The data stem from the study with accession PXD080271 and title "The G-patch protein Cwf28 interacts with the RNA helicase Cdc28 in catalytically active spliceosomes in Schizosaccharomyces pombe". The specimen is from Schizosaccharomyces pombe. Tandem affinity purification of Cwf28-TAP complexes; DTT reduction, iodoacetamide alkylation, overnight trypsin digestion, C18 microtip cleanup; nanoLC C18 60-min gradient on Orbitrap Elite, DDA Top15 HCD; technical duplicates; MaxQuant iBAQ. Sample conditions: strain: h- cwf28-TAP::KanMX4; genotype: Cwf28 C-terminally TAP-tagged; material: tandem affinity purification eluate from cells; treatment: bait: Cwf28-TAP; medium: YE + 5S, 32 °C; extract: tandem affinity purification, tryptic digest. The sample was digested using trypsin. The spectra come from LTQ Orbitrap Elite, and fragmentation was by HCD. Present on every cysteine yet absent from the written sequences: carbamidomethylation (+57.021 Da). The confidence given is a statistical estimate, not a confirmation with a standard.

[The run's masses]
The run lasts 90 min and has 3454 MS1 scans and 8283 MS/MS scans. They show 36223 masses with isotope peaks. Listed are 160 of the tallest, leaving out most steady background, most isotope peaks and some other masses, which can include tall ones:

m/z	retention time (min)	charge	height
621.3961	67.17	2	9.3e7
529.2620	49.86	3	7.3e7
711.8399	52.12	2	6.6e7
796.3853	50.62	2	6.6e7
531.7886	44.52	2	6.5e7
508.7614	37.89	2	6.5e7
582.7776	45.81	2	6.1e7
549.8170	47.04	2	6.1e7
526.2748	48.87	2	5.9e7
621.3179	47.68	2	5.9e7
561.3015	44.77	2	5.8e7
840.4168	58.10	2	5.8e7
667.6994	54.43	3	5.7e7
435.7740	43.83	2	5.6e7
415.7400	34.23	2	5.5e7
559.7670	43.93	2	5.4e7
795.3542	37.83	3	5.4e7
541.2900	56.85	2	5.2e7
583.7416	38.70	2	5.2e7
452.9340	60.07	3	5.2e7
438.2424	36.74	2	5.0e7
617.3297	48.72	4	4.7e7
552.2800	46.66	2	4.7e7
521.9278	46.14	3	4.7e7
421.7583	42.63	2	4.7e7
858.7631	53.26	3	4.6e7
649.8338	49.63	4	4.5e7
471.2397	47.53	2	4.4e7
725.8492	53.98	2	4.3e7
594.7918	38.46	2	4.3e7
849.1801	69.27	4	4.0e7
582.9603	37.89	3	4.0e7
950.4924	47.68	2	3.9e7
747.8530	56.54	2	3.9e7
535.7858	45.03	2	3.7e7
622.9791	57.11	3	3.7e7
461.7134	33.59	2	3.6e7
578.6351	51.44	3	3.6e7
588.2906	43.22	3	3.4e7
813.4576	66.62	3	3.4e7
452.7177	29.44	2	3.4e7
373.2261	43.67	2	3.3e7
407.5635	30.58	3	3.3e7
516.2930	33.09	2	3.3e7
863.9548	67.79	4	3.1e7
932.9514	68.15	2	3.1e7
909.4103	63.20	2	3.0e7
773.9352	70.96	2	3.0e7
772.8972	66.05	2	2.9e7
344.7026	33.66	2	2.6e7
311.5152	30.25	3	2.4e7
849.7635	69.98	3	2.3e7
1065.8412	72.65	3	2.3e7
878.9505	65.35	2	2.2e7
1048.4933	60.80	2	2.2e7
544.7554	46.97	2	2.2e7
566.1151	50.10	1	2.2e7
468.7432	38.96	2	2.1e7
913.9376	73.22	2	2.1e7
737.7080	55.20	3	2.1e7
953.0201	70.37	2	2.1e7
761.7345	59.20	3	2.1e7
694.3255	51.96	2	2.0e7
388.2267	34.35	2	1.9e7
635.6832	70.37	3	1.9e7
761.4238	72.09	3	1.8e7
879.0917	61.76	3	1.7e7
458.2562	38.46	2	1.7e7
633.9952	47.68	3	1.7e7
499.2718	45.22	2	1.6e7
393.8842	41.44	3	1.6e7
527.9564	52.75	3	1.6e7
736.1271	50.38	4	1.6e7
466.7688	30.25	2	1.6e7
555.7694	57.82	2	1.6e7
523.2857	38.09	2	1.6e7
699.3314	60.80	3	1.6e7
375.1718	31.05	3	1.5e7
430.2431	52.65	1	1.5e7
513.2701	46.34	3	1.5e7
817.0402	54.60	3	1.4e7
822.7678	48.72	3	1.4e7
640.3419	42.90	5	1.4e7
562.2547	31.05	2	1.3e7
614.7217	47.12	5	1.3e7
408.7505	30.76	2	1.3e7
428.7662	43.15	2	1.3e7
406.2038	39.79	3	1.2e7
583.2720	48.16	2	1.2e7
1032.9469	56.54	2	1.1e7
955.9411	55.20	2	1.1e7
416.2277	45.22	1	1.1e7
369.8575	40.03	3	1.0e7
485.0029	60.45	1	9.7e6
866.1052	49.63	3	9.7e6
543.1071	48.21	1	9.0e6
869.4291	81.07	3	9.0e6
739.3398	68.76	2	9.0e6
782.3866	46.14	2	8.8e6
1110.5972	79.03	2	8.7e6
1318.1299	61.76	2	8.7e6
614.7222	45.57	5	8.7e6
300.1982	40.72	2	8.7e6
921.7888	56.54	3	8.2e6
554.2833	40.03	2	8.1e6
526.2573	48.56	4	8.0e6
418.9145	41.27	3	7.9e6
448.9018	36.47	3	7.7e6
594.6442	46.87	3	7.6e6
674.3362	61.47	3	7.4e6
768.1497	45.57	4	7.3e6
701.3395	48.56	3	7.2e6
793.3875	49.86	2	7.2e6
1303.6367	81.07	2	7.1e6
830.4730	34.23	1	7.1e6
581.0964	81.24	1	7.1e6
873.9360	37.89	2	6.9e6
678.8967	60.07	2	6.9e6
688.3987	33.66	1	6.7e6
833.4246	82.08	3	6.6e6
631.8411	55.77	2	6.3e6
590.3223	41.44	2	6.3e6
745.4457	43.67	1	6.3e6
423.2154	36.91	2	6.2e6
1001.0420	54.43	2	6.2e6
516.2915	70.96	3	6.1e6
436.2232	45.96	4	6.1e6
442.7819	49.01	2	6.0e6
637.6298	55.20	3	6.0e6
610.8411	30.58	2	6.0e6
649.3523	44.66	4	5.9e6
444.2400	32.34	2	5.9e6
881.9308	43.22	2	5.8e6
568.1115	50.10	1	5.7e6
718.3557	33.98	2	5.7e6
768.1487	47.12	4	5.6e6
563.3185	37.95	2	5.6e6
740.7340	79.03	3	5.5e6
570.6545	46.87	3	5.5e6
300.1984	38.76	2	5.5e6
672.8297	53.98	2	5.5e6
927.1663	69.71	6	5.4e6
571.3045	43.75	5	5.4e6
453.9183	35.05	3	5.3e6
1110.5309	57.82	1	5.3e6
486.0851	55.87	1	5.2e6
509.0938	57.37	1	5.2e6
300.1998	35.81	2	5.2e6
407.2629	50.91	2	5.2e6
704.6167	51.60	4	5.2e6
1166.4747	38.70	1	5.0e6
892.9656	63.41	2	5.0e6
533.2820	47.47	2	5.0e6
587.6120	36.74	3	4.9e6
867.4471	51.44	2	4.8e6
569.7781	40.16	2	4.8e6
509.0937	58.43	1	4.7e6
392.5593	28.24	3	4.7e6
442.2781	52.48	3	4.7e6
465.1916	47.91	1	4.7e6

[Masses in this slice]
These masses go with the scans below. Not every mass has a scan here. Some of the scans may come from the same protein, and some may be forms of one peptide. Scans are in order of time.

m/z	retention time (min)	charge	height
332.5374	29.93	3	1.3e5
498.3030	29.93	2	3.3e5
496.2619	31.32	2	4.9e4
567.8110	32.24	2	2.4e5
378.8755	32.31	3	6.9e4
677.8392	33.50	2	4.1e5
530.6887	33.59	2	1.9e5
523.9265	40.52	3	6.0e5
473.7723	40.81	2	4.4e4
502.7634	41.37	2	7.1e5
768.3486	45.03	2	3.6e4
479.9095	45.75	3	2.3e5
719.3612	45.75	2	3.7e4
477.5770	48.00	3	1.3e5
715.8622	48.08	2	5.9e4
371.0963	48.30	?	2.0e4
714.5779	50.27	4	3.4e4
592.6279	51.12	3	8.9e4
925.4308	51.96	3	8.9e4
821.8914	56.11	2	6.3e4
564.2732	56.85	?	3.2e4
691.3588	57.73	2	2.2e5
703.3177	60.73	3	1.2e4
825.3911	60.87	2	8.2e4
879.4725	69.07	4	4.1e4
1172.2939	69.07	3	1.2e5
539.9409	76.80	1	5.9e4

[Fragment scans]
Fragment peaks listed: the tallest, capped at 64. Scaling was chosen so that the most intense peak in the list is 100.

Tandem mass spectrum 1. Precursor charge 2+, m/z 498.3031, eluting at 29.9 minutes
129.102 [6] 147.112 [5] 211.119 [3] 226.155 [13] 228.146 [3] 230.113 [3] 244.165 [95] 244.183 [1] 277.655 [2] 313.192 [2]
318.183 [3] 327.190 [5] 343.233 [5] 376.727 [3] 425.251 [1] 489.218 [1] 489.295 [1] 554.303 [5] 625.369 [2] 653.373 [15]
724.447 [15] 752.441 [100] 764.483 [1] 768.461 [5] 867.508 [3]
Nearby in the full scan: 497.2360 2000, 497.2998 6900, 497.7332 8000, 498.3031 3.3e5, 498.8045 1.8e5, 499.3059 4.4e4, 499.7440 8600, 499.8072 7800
Proposed peptide: ARPQTVVPK (0.99)
Source protein: Probable pyruvate decarboxylase Pdc101 (pdc101, Q92345)
Fragment annotation: 129.102 y(1)-H2O; 147.112 y(1); 211.119 b(2)-NH3; 226.155 y(2)-H2O; 228.146 b(2); 230.113 internal QT; 244.165 y(2); 277.655 b(5)++; 318.183 b(6)-H2O++; 327.190 b(6)++; 343.233 y(3); 376.727 b(7)++; 425.251 b(8)++; 489.295 prec-H2O++; 554.303 b(5); 653.373 b(6); 724.447 a(7); 752.441 b(7); 768.461 y(7)

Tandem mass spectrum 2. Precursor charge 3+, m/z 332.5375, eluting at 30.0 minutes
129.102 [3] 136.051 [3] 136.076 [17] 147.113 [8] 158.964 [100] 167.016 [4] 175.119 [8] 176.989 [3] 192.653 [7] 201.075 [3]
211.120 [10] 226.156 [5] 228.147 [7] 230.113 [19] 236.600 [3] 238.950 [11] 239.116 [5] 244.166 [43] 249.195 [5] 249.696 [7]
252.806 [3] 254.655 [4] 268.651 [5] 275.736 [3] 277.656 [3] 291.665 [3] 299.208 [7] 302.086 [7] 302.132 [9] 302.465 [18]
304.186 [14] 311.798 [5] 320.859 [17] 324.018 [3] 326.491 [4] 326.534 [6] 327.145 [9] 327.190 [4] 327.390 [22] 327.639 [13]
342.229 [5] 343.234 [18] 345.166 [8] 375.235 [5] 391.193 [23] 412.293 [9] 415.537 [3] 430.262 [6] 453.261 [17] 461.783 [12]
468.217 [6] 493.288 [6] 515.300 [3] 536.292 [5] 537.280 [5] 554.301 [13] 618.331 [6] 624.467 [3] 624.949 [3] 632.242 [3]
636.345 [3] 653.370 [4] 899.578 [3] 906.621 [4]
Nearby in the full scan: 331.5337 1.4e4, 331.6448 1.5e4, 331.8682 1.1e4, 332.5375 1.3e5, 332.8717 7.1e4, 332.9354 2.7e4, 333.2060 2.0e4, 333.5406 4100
The same neutral mass as scan 1, at another charge and at about the same time. Recurring here: scan 1's b(2), b(5), b(5)++, b(6), b(6)++, y(1), y(2) and y(3).
Proposed peptide: ARPQTVVPK (0.99)
Source protein: Probable pyruvate decarboxylase Pdc101 (pdc101, Q92345)
Fragment annotation: 129.102 y(1)-H2O; 147.113 y(1); 211.120 b(2)-NH3; 226.156 y(2)-H2O; 228.147 b(2); 244.166 y(2); 268.651 b(5)-H2O++; 277.656 b(5)++; 326.534 prec-H2O+++; 327.190 b(6)++; 343.234 y(3); 453.261 b(4); 536.292 b(5)-H2O; 537.280 b(5)-NH3; 554.301 b(5); 636.345 b(6)-NH3; 653.370 b(6)

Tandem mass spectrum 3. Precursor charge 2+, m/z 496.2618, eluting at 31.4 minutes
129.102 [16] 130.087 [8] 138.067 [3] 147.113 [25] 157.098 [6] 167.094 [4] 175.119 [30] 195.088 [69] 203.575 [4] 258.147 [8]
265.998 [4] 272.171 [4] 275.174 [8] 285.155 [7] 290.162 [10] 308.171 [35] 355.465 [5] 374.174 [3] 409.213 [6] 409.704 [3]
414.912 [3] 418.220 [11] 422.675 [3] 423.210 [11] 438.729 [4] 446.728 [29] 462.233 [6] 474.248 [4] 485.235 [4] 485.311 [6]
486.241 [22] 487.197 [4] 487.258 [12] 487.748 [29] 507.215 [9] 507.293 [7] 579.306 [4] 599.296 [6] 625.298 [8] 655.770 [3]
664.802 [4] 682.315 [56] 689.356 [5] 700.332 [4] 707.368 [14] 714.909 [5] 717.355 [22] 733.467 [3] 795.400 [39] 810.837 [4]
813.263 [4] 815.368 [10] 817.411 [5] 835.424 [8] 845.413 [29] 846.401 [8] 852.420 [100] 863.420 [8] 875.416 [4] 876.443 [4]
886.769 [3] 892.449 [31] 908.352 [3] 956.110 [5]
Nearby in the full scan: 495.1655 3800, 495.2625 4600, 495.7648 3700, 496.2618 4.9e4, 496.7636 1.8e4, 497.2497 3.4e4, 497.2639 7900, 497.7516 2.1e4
Proposed peptide: VGQAEPIQK, carrying a sodium ion in place of a proton (+21.982 Da) at an undetermined site (0.90)
Source protein: Small ribosomal subunit protein eS24B (rps2402, O59865)
Fragment annotation: 129.102 a(2); 130.087 y(1)-NH3; 147.113 y(1); 157.098 b(2); 258.147 y(2)-NH3; 275.174 y(2); 285.155 b(3); 409.213 y(7)-H2O++; 409.704 y(7)-NH3++; 418.220 y(7)++; 446.728 y(8)++; 485.311 y(4); 487.258 prec-H2O++; 487.748 prec-NH3++; 507.215 b(5); 689.356 y(6)-H2O; 700.332 b(7)-NH3; 707.368 y(6); 717.355 b(7); 817.411 y(7)-H2O; 835.424 y(7); 845.413 b(8); 875.416 y(8)-NH3; 892.449 y(8)

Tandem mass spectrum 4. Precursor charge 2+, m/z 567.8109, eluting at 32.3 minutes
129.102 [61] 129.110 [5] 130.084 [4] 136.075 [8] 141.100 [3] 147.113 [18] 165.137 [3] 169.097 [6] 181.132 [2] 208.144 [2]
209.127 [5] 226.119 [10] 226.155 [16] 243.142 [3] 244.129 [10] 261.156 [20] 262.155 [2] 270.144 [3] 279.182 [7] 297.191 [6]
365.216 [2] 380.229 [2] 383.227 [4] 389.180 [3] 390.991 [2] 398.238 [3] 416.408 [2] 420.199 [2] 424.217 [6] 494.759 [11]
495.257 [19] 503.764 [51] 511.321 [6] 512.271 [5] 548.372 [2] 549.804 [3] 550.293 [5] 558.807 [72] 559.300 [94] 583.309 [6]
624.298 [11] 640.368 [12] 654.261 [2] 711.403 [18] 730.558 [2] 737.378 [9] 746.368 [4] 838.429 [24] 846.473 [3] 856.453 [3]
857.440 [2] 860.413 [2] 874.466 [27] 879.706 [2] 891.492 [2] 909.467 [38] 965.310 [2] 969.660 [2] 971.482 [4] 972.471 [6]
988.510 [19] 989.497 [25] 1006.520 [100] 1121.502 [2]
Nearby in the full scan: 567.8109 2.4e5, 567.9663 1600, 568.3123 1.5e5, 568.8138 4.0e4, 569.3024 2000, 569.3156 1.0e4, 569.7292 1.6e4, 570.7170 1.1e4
Proposed peptide: KPATLEAYNK (0.99)
Source protein: Probable pyruvate decarboxylase Pdc101 (pdc101, Q92345)
Fragment annotation: 129.102 y(1)-H2O; 130.084 y(1)-NH3; 136.075 imm(Y); 147.113 y(1); 169.097 internal PA; 208.144 b(2)-H2O; 209.127 b(2)-NH3; 226.155 b(2); 244.129 y(2)-NH3; 261.156 y(2); 270.144 internal PAT; 279.182 b(3)-H2O; 297.191 b(3); 380.229 b(4)-H2O; 383.227 internal PATL; 398.238 b(4); 424.217 y(3); 494.759 b(9)++; 495.257 y(4); 503.764 y(9)++; 511.321 b(5); 512.271 internal PATLE; 558.807 prec-H2O++; 559.300 prec-NH3++; 583.309 internal PATLEA; 624.298 y(5); 640.368 b(6); 711.403 b(7); 737.378 y(6); 838.429 y(7); 846.473 a(8); 856.453 b(8)-H2O; 857.440 b(8)-NH3; 874.466 b(8); 909.467 y(8); 971.482 b(9)-NH3; 988.510 b(9); 989.497 y(9)-NH3; 1006.520 y(9)

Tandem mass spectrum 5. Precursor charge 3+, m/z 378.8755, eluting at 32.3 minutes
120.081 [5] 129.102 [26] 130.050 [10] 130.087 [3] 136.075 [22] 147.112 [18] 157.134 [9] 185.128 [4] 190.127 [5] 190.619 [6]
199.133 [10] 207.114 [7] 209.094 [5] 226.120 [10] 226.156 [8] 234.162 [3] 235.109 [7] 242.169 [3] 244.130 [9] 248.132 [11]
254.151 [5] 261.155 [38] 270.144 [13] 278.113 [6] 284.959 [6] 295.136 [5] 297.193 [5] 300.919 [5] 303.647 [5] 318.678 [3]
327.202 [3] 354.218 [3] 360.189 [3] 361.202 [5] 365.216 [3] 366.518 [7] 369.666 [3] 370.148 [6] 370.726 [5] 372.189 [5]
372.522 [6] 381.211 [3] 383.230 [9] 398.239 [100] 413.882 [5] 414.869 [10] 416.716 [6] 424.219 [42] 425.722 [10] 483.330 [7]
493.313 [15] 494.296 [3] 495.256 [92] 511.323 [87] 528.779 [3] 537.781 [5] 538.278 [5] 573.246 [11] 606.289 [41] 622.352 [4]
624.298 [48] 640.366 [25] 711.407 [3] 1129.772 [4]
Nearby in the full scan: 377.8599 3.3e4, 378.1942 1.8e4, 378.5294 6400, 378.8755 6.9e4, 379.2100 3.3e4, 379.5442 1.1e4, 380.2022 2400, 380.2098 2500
Same neutral mass as scan 4, in a different charge state and at about the same time. Shared peaks include scan 4's b(5), b(6), b(7), y(1), y(2), y(3), y(4) and y(5).
Proposed peptide: KPATLEAYNK (0.99)
Source protein: Probable pyruvate decarboxylase Pdc101 (pdc101, Q92345)
Fragment annotation: 129.102 y(1)-H2O; 130.087 y(1)-NH3; 136.075 imm(Y); 147.112 y(1); 190.619 b(4)-H2O++; 207.114 internal AY-CO; 226.156 b(2); 235.109 internal AY; 244.130 y(2)-NH3; 248.132 y(4)++; 261.155 y(2); 270.144 internal PAT; 278.113 internal YN; 297.193 b(3); 303.647 y(5)-H2O++; 360.189 y(6)-H2O++; 381.211 b(4)-NH3; 383.230 internal PATL; 398.239 b(4); 424.219 y(3); 483.330 a(5); 493.313 b(5)-H2O; 494.296 b(5)-NH3; 495.256 y(4); 511.323 b(5); 606.289 y(5)-H2O; 622.352 b(6)-H2O; 624.298 y(5); 640.366 b(6); 711.407 b(7)

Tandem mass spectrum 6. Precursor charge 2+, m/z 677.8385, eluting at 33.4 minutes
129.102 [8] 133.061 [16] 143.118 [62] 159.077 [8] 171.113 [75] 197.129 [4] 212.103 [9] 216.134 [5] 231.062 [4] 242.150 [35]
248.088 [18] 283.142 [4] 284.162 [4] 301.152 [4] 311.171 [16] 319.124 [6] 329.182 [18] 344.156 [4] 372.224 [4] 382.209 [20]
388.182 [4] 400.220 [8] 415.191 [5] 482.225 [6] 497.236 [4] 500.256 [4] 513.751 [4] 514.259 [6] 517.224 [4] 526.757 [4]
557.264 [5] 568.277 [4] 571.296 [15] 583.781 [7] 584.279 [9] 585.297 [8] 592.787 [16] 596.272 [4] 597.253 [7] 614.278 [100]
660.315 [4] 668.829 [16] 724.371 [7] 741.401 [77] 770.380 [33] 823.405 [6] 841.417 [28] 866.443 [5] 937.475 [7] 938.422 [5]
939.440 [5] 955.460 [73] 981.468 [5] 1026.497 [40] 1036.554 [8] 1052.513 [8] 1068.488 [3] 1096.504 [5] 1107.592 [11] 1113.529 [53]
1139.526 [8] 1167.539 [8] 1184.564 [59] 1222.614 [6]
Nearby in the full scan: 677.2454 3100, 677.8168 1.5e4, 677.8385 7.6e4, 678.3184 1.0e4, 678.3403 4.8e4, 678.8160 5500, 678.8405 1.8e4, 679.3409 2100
Proposed peptide: AVASANARPPTADN (0.99)
Source protein: Probable pyruvate decarboxylase Pdc101 (pdc101, Q92345)
Fragment annotation: 133.061 y(1); 143.118 a(2); 159.077 internal AS; 171.113 b(2); 231.062 y(2)-NH3; 242.150 b(3); 248.088 y(2); 311.171 b(4)-H2O; 319.124 y(3); 329.182 b(4); 344.156 internal ASAN; 372.224 a(5); 382.209 b(5)-H2O; 400.220 b(5); 482.225 internal PPTAD; 497.236 b(6)-NH3; 513.751 y(10)++; 514.259 b(6); 517.224 y(5); 557.264 y(11)++; 568.277 b(7)-NH3; 583.781 y(12)-H2O++; 584.279 y(12)-NH3++; 585.297 b(7); 592.787 y(12)++; 596.272 y(6)-H2O; 597.253 y(6)-NH3; 614.278 y(6); 668.829 prec-H2O++; 724.371 b(8)-NH3; 741.401 b(8); 770.380 y(7); 823.405 y(8)-H2O; 841.417 y(8); 955.460 y(9); 1026.497 y(10); 1036.554 b(11); 1096.504 y(11)-NH3; 1107.592 b(12); 1113.529 y(11); 1167.539 y(12)-NH3; 1184.564 y(12); 1222.614 b(13)

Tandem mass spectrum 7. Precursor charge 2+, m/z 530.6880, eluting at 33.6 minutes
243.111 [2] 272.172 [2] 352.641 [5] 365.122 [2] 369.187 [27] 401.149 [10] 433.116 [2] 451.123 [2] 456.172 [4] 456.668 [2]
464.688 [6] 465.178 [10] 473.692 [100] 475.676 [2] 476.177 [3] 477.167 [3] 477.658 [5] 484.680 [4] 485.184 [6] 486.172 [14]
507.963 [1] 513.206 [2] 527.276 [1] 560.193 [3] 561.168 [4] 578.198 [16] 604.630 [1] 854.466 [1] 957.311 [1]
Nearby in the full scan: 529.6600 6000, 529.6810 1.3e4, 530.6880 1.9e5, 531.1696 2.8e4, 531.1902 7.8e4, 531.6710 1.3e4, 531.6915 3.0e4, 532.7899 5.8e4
Proposed peptide: not identified

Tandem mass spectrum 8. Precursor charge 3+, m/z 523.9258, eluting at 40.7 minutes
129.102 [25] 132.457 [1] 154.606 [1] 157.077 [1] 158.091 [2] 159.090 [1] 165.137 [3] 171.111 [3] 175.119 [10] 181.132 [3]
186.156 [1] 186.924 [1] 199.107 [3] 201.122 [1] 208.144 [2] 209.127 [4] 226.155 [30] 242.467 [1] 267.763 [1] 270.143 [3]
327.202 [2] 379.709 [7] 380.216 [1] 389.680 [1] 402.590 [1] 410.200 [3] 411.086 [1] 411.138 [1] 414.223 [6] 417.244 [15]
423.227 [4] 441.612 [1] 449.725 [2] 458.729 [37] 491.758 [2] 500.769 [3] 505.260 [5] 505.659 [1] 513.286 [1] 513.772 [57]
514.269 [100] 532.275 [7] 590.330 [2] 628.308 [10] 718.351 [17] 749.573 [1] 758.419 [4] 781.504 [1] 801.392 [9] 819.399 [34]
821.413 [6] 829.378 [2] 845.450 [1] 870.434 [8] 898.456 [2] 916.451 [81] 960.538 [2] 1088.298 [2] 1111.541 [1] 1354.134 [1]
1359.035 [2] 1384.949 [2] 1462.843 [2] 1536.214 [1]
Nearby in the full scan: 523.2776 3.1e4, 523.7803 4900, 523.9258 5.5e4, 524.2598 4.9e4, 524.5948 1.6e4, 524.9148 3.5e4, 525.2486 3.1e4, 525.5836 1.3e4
Proposed peptide: unknown
Several fragments fit a peptide of similar m/z: KPTWDLER, charge 2, m/z 522.78; its peaks: 175.119 y(1); 226.155 b(2); 327.202 b(3); 417.244 y(3); 513.286 b(4); 532.275 y(4); 628.308 b(5); 718.351 y(5); 819.399 y(6); 870.434 b(7); 916.451 y(7)

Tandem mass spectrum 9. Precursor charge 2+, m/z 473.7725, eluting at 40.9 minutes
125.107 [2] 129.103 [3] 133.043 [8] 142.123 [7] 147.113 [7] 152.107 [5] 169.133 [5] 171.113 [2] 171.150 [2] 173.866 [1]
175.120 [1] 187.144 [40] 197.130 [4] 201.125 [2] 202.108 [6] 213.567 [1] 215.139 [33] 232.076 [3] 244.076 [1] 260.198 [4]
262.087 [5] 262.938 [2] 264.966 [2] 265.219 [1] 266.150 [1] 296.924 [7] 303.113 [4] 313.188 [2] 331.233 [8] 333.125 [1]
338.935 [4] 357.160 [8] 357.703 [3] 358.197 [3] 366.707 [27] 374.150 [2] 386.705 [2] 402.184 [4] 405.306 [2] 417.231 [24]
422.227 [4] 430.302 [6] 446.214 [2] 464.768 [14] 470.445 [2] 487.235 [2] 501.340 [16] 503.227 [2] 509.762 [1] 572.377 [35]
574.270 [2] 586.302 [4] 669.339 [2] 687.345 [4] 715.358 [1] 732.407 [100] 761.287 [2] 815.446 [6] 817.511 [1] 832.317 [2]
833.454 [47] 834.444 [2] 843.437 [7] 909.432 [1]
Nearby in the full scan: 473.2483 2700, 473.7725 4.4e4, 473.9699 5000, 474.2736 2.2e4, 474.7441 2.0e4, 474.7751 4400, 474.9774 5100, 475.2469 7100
Proposed peptide: LTCAAVAIK (0.99)
Source protein: Probable pyruvate decarboxylase Pdc101 (pdc101, Q92345)
Fragment annotation: 129.103 y(1)-H2O; 133.043 imm(C(cam)); 147.113 y(1); 171.113 internal AV; 187.144 a(2); 197.130 b(2)-H2O; 215.139 b(2); 232.076 internal CA; 244.076 internal TC-H2O; 260.198 y(2); 262.087 internal TC; 303.113 internal CAA; 313.188 internal AAVA; 331.233 y(3); 333.125 internal TCA; 357.160 b(3)-H2O; 358.197 y(7)-NH3++; 366.707 y(7)++; 417.231 y(8)++; 430.302 y(4); 464.768 prec-H2O++; 501.340 y(5); 572.377 y(6); 669.339 b(7)-H2O; 687.345 b(7); 732.407 y(7); 815.446 y(8)-H2O; 833.454 y(8)

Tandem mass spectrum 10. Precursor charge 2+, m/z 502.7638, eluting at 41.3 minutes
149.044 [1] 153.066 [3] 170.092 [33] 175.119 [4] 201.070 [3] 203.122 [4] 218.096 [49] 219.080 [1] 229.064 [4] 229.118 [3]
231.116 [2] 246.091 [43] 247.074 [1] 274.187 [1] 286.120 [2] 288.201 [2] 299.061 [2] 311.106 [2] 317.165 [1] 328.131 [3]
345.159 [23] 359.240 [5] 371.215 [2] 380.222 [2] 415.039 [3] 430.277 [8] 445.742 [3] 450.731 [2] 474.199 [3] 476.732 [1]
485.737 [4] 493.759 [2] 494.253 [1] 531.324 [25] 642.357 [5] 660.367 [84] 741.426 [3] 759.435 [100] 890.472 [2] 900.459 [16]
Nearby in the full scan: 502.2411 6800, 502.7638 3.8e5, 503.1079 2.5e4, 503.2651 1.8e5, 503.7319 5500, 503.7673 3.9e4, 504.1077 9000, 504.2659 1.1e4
Proposed peptide: NMVETAAIR (0.99)
Source protein: Small ribosomal subunit protein eS26A (rps2601, Q9UT56) (or a close relative)
Fragment annotation: 175.119 y(1); 203.122 internal MV-CO; 218.096 a(2); 229.064 b(2)-NH3; 229.118 internal VE; 231.116 internal MV; 246.091 b(2); 288.201 y(2); 317.165 a(3); 328.131 b(3)-NH3; 345.159 b(3); 359.240 y(3); 371.215 y(7)-H2O++; 380.222 y(7)++; 430.277 y(4); 445.742 y(8)++; 474.199 b(4); 493.759 prec-H2O++; 494.253 prec-NH3++; 531.324 y(5); 642.357 y(6)-H2O; 660.367 y(6); 741.426 y(7)-H2O; 759.435 y(7); 890.472 y(8)

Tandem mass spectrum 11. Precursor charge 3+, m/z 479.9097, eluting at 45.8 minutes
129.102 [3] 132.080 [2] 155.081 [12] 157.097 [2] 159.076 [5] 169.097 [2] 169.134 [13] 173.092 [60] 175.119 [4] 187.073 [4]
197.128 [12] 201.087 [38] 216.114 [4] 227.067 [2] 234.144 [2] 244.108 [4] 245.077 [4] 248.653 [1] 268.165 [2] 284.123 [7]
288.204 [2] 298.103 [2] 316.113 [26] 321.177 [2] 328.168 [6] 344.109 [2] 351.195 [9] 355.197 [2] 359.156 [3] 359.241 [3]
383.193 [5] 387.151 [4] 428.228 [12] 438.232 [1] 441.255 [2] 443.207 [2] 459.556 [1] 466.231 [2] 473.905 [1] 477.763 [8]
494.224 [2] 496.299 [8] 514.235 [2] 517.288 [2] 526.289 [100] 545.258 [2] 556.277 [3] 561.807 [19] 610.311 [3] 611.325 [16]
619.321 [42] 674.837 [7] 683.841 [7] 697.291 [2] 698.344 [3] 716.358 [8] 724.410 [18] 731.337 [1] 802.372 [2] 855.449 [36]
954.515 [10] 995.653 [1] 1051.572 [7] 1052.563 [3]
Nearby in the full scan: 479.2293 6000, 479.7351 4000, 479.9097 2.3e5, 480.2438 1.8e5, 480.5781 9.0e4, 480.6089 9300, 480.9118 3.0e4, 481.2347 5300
Proposed peptide: AEDAPVMIDHAIR (0.99)
Source protein: Probable pyruvate decarboxylase Pdc101 (pdc101, Q92345)
Fragment annotation: 159.076 internal DA-CO; 169.097 internal AP; 169.134 internal PV-CO; 173.092 a(2); 175.119 y(1); 187.073 internal DA; 197.128 internal PV; 201.087 b(2); 227.067 internal ED-H2O; 245.077 internal ED; 248.653 y(4)++; 268.165 internal APV; 284.123 internal DAP; 288.204 y(2); 298.103 b(3)-H2O; 316.113 b(3); 328.168 internal PVM; 359.156 a(4); 359.241 y(3); 383.193 internal DAPV; 387.151 b(4); 428.228 y(7)++; 441.255 internal PVMI; 473.905 prec-H2O+++; 477.763 y(8)++; 496.299 y(4); 517.288 y(9)-H2O++; 526.289 y(9)++; 556.277 internal PVMID; 561.807 y(10)++; 610.311 y(11)-H2O++; 611.325 y(5); 619.321 y(11)++; 674.837 y(12)-H2O++; 683.841 y(12)++; 724.410 y(6); 855.449 y(7); 954.515 y(8); 1051.572 y(9)

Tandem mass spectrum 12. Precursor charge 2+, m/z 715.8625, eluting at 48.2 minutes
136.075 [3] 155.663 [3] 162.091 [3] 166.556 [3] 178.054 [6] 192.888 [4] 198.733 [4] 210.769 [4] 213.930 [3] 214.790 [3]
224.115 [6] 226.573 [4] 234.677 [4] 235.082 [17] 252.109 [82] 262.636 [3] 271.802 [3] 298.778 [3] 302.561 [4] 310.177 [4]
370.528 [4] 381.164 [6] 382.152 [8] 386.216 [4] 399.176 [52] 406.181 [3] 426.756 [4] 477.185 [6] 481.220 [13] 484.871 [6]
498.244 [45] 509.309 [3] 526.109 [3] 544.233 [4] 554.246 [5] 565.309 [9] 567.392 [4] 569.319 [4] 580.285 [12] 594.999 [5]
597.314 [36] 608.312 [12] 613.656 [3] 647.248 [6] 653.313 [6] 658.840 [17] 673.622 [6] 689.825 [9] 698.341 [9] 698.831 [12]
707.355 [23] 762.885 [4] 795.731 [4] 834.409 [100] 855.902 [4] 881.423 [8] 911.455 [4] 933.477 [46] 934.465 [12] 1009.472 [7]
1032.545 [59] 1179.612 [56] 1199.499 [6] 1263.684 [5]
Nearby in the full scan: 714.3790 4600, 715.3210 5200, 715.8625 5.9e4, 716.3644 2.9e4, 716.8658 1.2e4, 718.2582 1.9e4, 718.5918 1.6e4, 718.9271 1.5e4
Proposed peptide: NHFVVPGDYNLR (0.99)
Source protein: Probable pyruvate decarboxylase Pdc101 (pdc101, Q92345)
Fragment annotation: 136.075 imm(Y); 224.115 a(2); 235.082 b(2)-NH3; 252.109 b(2); 381.164 b(3)-H2O; 382.152 b(3)-NH3; 399.176 b(3); 481.220 b(4)-NH3; 498.244 b(4); 565.309 y(4); 569.319 a(5); 580.285 b(5)-NH3; 597.314 b(5); 658.840 y(11)++; 707.355 prec-NH3++; 834.409 y(7); 933.477 y(8); 1032.545 y(9); 1179.612 y(10)

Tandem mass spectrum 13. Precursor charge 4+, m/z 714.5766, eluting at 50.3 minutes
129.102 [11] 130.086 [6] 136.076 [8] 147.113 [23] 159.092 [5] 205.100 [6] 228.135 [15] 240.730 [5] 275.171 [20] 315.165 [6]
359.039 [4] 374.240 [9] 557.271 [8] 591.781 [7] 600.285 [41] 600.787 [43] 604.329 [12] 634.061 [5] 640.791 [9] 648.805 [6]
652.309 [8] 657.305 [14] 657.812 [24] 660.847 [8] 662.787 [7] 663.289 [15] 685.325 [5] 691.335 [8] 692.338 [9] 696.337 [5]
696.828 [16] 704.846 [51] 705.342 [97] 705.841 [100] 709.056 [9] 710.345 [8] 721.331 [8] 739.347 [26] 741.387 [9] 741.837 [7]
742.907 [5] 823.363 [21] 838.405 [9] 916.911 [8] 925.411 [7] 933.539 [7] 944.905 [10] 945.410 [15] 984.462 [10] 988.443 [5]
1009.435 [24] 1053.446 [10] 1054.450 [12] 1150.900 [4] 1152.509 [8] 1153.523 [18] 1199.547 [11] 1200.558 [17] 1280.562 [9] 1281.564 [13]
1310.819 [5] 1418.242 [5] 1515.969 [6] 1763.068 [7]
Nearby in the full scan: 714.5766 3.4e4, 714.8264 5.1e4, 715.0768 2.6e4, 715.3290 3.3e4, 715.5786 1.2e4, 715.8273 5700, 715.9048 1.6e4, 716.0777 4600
Proposed peptide: GFYSEEHKNYAGVYWGEVSSSETTK (0.90)
Source protein: Probable pyruvate decarboxylase Pdc101 (pdc101, Q92345)
Fragment annotation: 129.102 y(1)-H2O; 130.086 y(1)-NH3; 136.076 imm(Y); 147.113 y(1); 159.092 imm(W); 205.100 b(2); 652.309 y(6); 721.331 y(7)-H2O; 739.347 y(7); 741.837 b(13)++; 823.363 b(14)++; 838.405 y(8); 944.905 b(16)++; 945.410 b(16)++ iso1; 1009.435 b(17)++

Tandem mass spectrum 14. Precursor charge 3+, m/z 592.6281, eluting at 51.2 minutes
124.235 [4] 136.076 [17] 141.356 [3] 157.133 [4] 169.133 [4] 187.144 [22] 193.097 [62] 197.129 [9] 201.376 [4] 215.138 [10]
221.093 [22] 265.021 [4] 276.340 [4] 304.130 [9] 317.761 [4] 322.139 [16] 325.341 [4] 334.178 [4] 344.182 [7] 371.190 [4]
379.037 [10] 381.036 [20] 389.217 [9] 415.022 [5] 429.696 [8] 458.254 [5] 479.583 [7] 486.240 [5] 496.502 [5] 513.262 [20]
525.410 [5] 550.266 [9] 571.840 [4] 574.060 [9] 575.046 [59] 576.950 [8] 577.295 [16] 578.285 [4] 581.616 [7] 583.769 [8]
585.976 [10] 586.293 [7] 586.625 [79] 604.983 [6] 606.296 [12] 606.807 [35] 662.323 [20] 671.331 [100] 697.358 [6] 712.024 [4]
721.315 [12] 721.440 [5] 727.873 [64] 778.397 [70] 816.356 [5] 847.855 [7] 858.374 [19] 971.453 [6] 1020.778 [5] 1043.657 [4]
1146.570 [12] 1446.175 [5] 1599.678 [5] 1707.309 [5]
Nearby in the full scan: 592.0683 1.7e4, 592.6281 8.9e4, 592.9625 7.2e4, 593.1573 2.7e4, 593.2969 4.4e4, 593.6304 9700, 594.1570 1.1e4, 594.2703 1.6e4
Proposed peptide: GYTIEIQIHDGPYNR (0.99)
Source protein: Probable pyruvate decarboxylase Pdc101 (pdc101, Q92345)
Fragment annotation: 136.076 imm(Y); 187.144 internal TI-CO; 193.097 a(2); 197.129 internal TI-H2O; 215.138 internal TI; 221.093 b(2); 304.130 b(3)-H2O; 322.139 b(3); 344.182 internal TIE; 371.190 internal EIQ; 429.696 y(7)++; 486.240 y(8)++; 550.266 y(9)++; 586.625 prec-H2O+++; 606.296 y(5); 606.807 y(10)++; 662.323 y(11)-H2O++; 671.331 y(11)++; 721.315 y(6); 727.873 y(12)++; 778.397 y(13)++; 858.374 y(7); 971.453 y(8)

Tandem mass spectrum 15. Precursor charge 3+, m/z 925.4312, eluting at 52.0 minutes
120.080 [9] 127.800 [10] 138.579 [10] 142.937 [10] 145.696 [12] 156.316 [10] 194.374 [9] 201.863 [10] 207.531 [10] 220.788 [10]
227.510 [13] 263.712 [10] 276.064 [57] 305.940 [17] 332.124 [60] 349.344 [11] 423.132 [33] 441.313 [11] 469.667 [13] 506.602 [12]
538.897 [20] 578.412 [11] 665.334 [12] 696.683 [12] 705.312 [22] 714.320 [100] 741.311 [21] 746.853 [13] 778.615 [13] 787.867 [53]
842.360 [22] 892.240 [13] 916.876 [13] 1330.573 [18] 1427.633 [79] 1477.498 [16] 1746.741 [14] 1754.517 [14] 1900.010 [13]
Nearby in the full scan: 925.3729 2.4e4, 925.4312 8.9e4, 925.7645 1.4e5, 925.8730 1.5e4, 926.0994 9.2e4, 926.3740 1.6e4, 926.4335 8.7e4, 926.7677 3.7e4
Proposed peptide: no peptide assigned

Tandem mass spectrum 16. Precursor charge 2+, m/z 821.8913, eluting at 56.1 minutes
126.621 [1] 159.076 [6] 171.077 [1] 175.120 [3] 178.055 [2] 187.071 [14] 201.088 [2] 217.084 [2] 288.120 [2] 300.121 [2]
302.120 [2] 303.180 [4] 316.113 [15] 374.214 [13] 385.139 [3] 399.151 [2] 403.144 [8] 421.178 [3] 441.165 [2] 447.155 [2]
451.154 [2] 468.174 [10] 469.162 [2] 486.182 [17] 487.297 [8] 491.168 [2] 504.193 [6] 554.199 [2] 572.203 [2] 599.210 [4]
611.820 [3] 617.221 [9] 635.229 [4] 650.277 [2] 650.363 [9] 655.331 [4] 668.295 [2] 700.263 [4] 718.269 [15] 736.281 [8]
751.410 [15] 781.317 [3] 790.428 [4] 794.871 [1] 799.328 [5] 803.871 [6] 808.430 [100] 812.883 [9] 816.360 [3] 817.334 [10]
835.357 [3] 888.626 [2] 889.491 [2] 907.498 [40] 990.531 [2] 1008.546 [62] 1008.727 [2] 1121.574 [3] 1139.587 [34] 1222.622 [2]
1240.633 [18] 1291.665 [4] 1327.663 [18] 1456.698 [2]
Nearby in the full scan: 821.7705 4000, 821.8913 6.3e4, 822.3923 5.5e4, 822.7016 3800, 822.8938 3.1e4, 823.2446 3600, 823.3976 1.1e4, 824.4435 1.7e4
Proposed peptide: DAESTMTVGTYLAQR (0.99)
Source protein: Probable pyruvate decarboxylase Pdc101 (pdc101, Q92345)
Fragment annotation: 159.076 a(2); 175.120 y(1); 187.071 b(2); 201.088 internal AE; 288.120 a(3); 303.180 y(2); 316.113 b(3); 374.214 y(3); 385.139 b(4)-H2O; 403.144 b(4); 421.178 internal STMT; 486.182 b(5)-H2O; 487.297 y(4); 504.193 b(5); 611.820 y(11)-H2O++; 617.221 b(6)-H2O; 635.229 b(6); 650.363 y(5); 655.331 y(12)-H2O++; 718.269 b(7)-H2O; 736.281 b(7); 751.410 y(6); 790.428 y(7)-H2O; 808.430 y(7); 812.883 prec-H2O++; 817.334 b(8)-H2O; 835.357 b(8); 889.491 y(8)-H2O; 907.498 y(8); 990.531 y(9)-H2O; 1008.546 y(9); 1121.574 y(10)-H2O; 1139.587 y(10); 1222.622 y(11)-H2O; 1240.633 y(11); 1327.663 y(12); 1456.698 y(13)

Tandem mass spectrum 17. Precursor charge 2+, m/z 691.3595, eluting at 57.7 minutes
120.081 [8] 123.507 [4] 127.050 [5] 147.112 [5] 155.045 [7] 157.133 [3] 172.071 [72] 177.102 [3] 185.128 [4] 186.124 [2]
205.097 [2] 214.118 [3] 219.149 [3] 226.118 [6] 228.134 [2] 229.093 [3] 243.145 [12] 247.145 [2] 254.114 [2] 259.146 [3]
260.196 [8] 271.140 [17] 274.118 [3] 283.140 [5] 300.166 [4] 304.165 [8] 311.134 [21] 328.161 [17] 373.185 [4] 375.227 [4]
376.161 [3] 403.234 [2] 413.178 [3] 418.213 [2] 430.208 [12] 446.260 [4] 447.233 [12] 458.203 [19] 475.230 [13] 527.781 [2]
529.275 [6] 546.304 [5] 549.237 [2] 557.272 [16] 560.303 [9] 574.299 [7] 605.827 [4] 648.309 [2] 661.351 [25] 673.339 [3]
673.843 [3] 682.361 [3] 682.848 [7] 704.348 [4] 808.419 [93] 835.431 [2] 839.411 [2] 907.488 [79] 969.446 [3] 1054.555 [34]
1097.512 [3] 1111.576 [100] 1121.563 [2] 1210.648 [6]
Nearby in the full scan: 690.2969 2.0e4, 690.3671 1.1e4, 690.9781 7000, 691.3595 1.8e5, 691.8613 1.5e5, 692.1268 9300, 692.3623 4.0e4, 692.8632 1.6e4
Proposed peptide: GNVGFVFTNADLK (0.99)
Source protein: Large ribosomal subunit protein uL10 (rpp0, O74864)
Fragment annotation: 120.081 imm(F); 147.112 y(1); 155.045 b(2)-NH3; 172.071 b(2); 177.102 internal GF-CO; 186.124 internal NV-CO; 205.097 internal GF; 214.118 internal NV; 219.149 internal FV-CO; 243.145 a(3); 247.145 internal FV; 254.114 b(3)-NH3; 260.196 y(2); 271.140 b(3); 300.166 a(4); 304.165 internal VGF; 311.134 b(4)-NH3; 328.161 b(4); 375.227 y(3); 403.234 internal VGFV; 446.260 y(4); 447.233 a(5); 458.203 b(5)-NH3; 475.230 b(5); 527.781 y(9)++; 546.304 a(6); 557.272 b(6)-NH3; 560.303 y(5); 574.299 b(6); 605.827 y(11)++; 661.351 y(6); 682.848 prec-NH3++; 808.419 y(7); 907.488 y(8); 1054.555 y(9); 1111.576 y(10); 1210.648 y(11)

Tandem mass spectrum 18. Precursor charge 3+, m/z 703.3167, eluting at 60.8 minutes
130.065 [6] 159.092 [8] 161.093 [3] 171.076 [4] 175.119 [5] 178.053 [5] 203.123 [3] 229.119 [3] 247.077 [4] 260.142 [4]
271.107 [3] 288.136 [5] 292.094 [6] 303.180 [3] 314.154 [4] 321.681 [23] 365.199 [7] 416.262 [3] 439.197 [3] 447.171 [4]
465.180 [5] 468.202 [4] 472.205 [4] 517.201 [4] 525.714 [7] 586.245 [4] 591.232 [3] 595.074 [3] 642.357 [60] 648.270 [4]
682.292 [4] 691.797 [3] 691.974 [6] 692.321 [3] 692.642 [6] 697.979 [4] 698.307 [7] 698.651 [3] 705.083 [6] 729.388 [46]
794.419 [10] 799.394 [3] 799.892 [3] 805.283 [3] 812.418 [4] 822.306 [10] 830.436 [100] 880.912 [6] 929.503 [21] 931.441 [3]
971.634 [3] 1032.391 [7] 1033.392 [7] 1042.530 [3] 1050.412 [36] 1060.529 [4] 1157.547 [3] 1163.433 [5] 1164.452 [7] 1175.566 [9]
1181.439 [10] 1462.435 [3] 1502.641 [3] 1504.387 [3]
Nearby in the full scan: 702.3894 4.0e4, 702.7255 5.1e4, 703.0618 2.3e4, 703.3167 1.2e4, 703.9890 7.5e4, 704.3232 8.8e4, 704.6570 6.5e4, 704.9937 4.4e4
Proposed peptide: none found

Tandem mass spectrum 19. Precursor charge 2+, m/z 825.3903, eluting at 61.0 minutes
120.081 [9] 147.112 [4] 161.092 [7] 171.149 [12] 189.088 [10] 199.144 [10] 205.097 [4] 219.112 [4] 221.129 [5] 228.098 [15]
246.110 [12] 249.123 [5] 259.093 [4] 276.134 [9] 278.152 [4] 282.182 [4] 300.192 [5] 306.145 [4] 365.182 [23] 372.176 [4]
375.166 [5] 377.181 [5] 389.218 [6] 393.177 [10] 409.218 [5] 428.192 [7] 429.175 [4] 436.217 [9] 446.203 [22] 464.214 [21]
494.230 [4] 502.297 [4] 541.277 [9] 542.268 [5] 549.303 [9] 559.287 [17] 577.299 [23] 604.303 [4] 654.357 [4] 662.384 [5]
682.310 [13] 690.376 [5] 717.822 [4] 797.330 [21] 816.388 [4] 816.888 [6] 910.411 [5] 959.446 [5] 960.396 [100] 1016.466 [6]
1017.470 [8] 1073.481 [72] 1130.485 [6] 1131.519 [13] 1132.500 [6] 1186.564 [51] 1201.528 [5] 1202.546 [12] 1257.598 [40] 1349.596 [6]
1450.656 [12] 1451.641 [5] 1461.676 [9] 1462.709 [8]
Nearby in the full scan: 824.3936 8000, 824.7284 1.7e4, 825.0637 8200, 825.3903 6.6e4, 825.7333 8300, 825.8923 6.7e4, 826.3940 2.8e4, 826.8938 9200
Proposed peptide: STGFALIYDSTESMK (0.99)
Source protein: Small ribosomal subunit protein eS24B (rps2402, O59865)
Fragment annotation: 120.081 imm(F); 147.112 y(1); 161.092 a(2); 189.088 b(2); 205.097 internal GF; 219.112 internal FA; 228.098 b(3)-H2O; 246.110 b(3); 276.134 internal GFA; 278.152 y(2); 306.145 internal TGF; 365.182 y(3); 375.166 b(4)-H2O; 377.181 internal TGFA; 389.218 internal GFAL; 393.177 b(4); 436.217 a(5); 446.203 b(5)-H2O; 464.214 b(5); 494.230 y(4); 549.303 a(6); 559.287 b(6)-H2O; 577.299 b(6); 662.384 a(7); 682.310 y(6); 690.376 b(7); 797.330 y(7); 816.388 prec-H2O++; 816.888 prec-NH3++; 960.396 y(8); 1073.481 y(9); 1186.564 y(10); 1257.598 y(11); 1461.676 y(13)

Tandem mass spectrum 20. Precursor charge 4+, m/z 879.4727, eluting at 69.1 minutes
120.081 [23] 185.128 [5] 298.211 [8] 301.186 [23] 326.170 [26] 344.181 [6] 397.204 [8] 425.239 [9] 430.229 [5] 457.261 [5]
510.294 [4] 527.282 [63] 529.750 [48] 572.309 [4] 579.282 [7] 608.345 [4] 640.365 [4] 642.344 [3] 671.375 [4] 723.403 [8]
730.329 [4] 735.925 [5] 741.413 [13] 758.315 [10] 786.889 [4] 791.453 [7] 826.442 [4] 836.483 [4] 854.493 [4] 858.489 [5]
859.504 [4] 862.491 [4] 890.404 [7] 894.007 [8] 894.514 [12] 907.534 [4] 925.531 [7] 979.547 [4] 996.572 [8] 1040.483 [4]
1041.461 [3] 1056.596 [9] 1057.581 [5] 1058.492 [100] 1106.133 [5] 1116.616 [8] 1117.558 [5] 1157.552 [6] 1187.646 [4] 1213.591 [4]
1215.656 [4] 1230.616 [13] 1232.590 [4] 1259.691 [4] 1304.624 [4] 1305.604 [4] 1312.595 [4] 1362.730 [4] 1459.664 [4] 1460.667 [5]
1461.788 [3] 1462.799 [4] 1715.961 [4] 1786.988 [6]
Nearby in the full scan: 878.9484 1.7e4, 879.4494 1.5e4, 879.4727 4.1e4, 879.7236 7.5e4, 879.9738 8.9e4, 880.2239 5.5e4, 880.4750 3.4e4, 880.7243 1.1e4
Proposed peptide: ETIIANVIAAPARPNAIAPLDVFVPAGNTGMEPGK (0.90)
Source protein: Large ribosomal subunit protein uL10 (rpp0, O74864)
Fragment annotation: 120.081 imm(F); 185.128 internal IA; 298.211 internal IIA; 301.186 y(3); 326.170 b(3)-H2O; 344.181 b(3); 397.204 internal APLD; 425.239 internal PLDV; 430.229 y(4); 457.261 b(4); 510.294 b(5)-H2O; 529.750 y(11)++; 572.309 internal PLDVF; 579.282 y(12)++; 642.344 b(6); 671.375 internal PLDVFV; 723.403 b(7)-H2O; 741.413 b(7); 836.483 b(8)-H2O; 854.493 b(8); 858.489 b(17)++; 890.404 y(9); 894.007 b(18)++; 894.514 b(18)++ iso1; 907.534 b(9)-H2O; 925.531 b(9); 979.547 b(10)-NH3; 996.572 b(10); 1040.483 y(11)-H2O; 1041.461 y(11)-NH3; 1056.596 b(21)++; 1058.492 y(11); 1106.133 b(22)++; 1157.552 y(12); 1304.624 y(13); 1715.961 b(17); 1786.988 b(18)

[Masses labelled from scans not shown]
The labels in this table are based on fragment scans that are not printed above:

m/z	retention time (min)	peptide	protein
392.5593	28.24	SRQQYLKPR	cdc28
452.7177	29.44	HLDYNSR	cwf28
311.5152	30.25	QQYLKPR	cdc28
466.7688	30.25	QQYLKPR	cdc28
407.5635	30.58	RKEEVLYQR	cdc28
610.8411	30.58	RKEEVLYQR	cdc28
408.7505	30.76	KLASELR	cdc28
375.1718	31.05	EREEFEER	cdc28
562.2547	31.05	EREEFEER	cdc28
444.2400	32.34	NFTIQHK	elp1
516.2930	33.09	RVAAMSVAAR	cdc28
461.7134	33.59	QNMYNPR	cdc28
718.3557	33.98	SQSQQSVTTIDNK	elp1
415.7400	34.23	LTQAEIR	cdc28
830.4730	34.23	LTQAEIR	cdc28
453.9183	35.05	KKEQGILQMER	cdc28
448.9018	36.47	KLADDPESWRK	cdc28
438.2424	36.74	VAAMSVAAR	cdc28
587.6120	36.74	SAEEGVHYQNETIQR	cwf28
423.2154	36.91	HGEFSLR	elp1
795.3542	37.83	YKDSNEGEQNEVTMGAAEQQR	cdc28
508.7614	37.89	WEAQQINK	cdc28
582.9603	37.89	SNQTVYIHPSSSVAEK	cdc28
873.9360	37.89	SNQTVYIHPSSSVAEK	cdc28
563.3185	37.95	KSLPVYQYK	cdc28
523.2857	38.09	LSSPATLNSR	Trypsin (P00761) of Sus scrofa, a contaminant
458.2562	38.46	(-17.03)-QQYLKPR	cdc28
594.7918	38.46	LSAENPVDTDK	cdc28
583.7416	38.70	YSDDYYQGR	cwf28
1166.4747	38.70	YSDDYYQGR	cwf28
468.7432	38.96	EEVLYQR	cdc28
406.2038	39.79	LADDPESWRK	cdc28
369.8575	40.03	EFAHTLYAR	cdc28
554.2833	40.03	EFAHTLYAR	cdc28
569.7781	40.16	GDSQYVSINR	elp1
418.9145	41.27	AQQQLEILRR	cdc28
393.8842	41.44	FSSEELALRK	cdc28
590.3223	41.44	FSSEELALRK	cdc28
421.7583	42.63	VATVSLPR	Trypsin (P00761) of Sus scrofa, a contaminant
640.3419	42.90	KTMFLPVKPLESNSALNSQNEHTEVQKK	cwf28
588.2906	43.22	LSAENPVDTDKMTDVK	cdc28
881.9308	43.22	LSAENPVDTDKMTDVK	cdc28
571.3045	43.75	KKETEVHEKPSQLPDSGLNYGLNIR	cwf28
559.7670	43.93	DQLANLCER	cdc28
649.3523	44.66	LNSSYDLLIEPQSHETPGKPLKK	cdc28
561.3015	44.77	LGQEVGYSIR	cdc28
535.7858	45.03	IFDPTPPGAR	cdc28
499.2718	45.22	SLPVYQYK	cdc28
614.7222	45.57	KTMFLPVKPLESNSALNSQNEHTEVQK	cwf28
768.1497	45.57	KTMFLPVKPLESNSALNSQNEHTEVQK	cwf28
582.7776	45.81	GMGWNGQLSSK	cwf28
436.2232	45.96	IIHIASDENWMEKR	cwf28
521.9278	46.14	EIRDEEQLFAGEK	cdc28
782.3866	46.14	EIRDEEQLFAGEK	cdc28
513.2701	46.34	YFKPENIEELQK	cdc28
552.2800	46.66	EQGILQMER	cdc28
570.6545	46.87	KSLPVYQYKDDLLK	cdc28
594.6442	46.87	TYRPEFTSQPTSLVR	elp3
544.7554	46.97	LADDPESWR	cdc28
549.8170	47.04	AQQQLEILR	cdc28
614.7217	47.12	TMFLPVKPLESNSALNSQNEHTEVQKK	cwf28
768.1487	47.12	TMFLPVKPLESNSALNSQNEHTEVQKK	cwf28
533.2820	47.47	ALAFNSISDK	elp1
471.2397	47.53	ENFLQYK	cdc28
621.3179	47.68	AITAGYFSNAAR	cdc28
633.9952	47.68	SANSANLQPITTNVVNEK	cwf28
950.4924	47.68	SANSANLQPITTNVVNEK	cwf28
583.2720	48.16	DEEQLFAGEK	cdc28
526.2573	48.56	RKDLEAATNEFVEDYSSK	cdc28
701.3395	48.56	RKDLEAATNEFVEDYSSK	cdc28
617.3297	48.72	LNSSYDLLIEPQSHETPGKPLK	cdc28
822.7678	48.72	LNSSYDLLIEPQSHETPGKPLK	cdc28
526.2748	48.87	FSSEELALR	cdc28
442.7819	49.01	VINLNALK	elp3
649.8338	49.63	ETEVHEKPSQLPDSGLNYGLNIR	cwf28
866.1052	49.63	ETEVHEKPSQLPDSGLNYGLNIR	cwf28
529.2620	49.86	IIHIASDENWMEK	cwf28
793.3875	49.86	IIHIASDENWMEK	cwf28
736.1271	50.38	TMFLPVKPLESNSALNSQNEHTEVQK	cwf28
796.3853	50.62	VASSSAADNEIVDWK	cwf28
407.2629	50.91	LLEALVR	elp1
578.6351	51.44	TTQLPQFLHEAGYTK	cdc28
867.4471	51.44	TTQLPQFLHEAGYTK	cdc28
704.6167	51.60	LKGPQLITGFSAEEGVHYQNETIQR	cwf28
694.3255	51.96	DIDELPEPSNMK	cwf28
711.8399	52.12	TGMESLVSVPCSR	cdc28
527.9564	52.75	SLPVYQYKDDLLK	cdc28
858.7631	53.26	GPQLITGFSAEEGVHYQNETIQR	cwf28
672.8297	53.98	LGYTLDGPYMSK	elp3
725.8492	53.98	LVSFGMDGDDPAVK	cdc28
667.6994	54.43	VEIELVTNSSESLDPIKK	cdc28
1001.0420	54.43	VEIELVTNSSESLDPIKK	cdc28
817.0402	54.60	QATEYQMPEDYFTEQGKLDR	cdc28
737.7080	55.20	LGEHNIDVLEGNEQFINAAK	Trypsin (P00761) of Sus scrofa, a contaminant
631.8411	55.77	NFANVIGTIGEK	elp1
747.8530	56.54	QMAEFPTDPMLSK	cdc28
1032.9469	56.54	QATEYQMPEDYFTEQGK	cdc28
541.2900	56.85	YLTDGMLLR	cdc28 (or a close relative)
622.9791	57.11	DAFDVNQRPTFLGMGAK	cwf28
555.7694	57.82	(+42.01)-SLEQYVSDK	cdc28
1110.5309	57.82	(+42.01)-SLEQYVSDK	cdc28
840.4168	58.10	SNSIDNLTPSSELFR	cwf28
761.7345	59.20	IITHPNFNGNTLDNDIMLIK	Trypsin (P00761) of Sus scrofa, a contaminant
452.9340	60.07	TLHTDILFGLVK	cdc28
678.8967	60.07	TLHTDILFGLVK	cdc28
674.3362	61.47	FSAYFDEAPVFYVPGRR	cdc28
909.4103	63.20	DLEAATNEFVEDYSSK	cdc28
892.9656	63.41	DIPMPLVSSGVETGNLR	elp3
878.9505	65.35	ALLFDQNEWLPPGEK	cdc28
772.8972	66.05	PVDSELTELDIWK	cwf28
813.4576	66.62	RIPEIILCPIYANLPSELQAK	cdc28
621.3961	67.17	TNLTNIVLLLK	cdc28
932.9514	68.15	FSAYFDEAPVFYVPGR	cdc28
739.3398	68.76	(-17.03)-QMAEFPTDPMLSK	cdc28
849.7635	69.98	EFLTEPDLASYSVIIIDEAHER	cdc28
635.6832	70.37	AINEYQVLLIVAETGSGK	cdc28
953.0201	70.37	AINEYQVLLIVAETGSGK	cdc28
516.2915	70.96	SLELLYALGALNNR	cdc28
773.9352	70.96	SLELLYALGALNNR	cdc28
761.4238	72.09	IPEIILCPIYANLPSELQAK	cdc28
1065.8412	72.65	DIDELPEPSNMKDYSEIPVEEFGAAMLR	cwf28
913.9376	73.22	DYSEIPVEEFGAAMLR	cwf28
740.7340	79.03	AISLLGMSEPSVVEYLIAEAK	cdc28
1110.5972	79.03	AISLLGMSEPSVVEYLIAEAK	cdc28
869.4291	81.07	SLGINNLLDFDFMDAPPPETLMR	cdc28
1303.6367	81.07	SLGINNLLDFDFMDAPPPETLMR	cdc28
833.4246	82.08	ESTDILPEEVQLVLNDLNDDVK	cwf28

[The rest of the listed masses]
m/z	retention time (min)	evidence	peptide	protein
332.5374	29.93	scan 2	ARPQTVVPK	pdc101
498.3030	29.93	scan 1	ARPQTVVPK	pdc101
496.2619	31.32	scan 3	VGQAEPIQK plus a sodium ion in place of a proton (+21.982 Da), site not determined	rps2402
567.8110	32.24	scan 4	KPATLEAYNK	pdc101
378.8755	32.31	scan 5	KPATLEAYNK	pdc101
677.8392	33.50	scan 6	AVASANARPPTADN	pdc101
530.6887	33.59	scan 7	no label	-
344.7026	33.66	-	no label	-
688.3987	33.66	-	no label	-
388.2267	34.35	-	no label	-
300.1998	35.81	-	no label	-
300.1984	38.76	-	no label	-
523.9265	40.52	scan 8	no label	-
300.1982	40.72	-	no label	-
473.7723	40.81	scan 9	LTCAAVAIK	pdc101
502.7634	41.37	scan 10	NMVETAAIR	rps2601 (or a close relative)
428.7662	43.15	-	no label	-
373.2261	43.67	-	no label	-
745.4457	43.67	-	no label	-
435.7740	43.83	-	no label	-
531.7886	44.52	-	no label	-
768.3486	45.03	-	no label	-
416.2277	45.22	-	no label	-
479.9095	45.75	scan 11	AEDAPVMIDHAIR	pdc101
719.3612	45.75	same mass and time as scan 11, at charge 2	AEDAPVMIDHAIR	pdc101
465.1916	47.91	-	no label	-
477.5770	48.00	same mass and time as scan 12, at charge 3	NHFVVPGDYNLR	pdc101
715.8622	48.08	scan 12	NHFVVPGDYNLR	pdc101
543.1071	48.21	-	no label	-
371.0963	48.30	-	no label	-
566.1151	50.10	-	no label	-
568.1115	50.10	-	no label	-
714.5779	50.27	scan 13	GFYSEEHKNYAGVYWGEVSSSETTK	pdc101
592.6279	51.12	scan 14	GYTIEIQIHDGPYNR	pdc101
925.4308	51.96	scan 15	no label	-
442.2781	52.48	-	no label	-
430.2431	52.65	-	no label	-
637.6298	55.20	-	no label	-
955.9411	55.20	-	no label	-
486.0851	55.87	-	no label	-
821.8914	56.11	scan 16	DAESTMTVGTYLAQR	pdc101
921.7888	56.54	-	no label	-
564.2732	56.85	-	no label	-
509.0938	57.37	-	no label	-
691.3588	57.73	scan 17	GNVGFVFTNADLK	rpp0
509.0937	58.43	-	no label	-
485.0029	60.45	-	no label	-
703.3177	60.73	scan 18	no label	-
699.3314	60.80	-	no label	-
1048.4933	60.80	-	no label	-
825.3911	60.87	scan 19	STGFALIYDSTESMK	rps2402
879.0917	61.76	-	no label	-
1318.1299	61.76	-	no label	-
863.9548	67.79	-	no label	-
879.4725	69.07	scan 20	ETIIANVIAAPARPNAIAPLDVFVPAGNTGMEPGK	rpp0
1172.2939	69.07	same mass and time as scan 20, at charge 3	ETIIANVIAAPARPNAIAPLDVFVPAGNTGMEPGK	rpp0
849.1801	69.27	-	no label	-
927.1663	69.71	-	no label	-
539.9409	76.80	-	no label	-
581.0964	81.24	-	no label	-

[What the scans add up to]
- Scans 1, 2, 4, 5, 6, 9, 11, 12, 13, 14 and 16: 9 peptides of Probable pyruvate decarboxylase Pdc101 (pdc101, Q92345). These scans cover residues 4-18, 26-37, 137-145, 147-159, 254-278, 345-363, 475-489 and 556-569 of its 569 residues.
- Scans 3 and 19: 2 peptides of Small ribosomal subunit protein eS24B (rps2402, O59865). These scans cover residues 69-83 and 94-102 of its 134 residues.
- Scans 17 and 20: 2 peptides of Large ribosomal subunit protein uL10 (rpp0, O74864). These scans cover residues 82-94 and 98-132 of its 312 residues.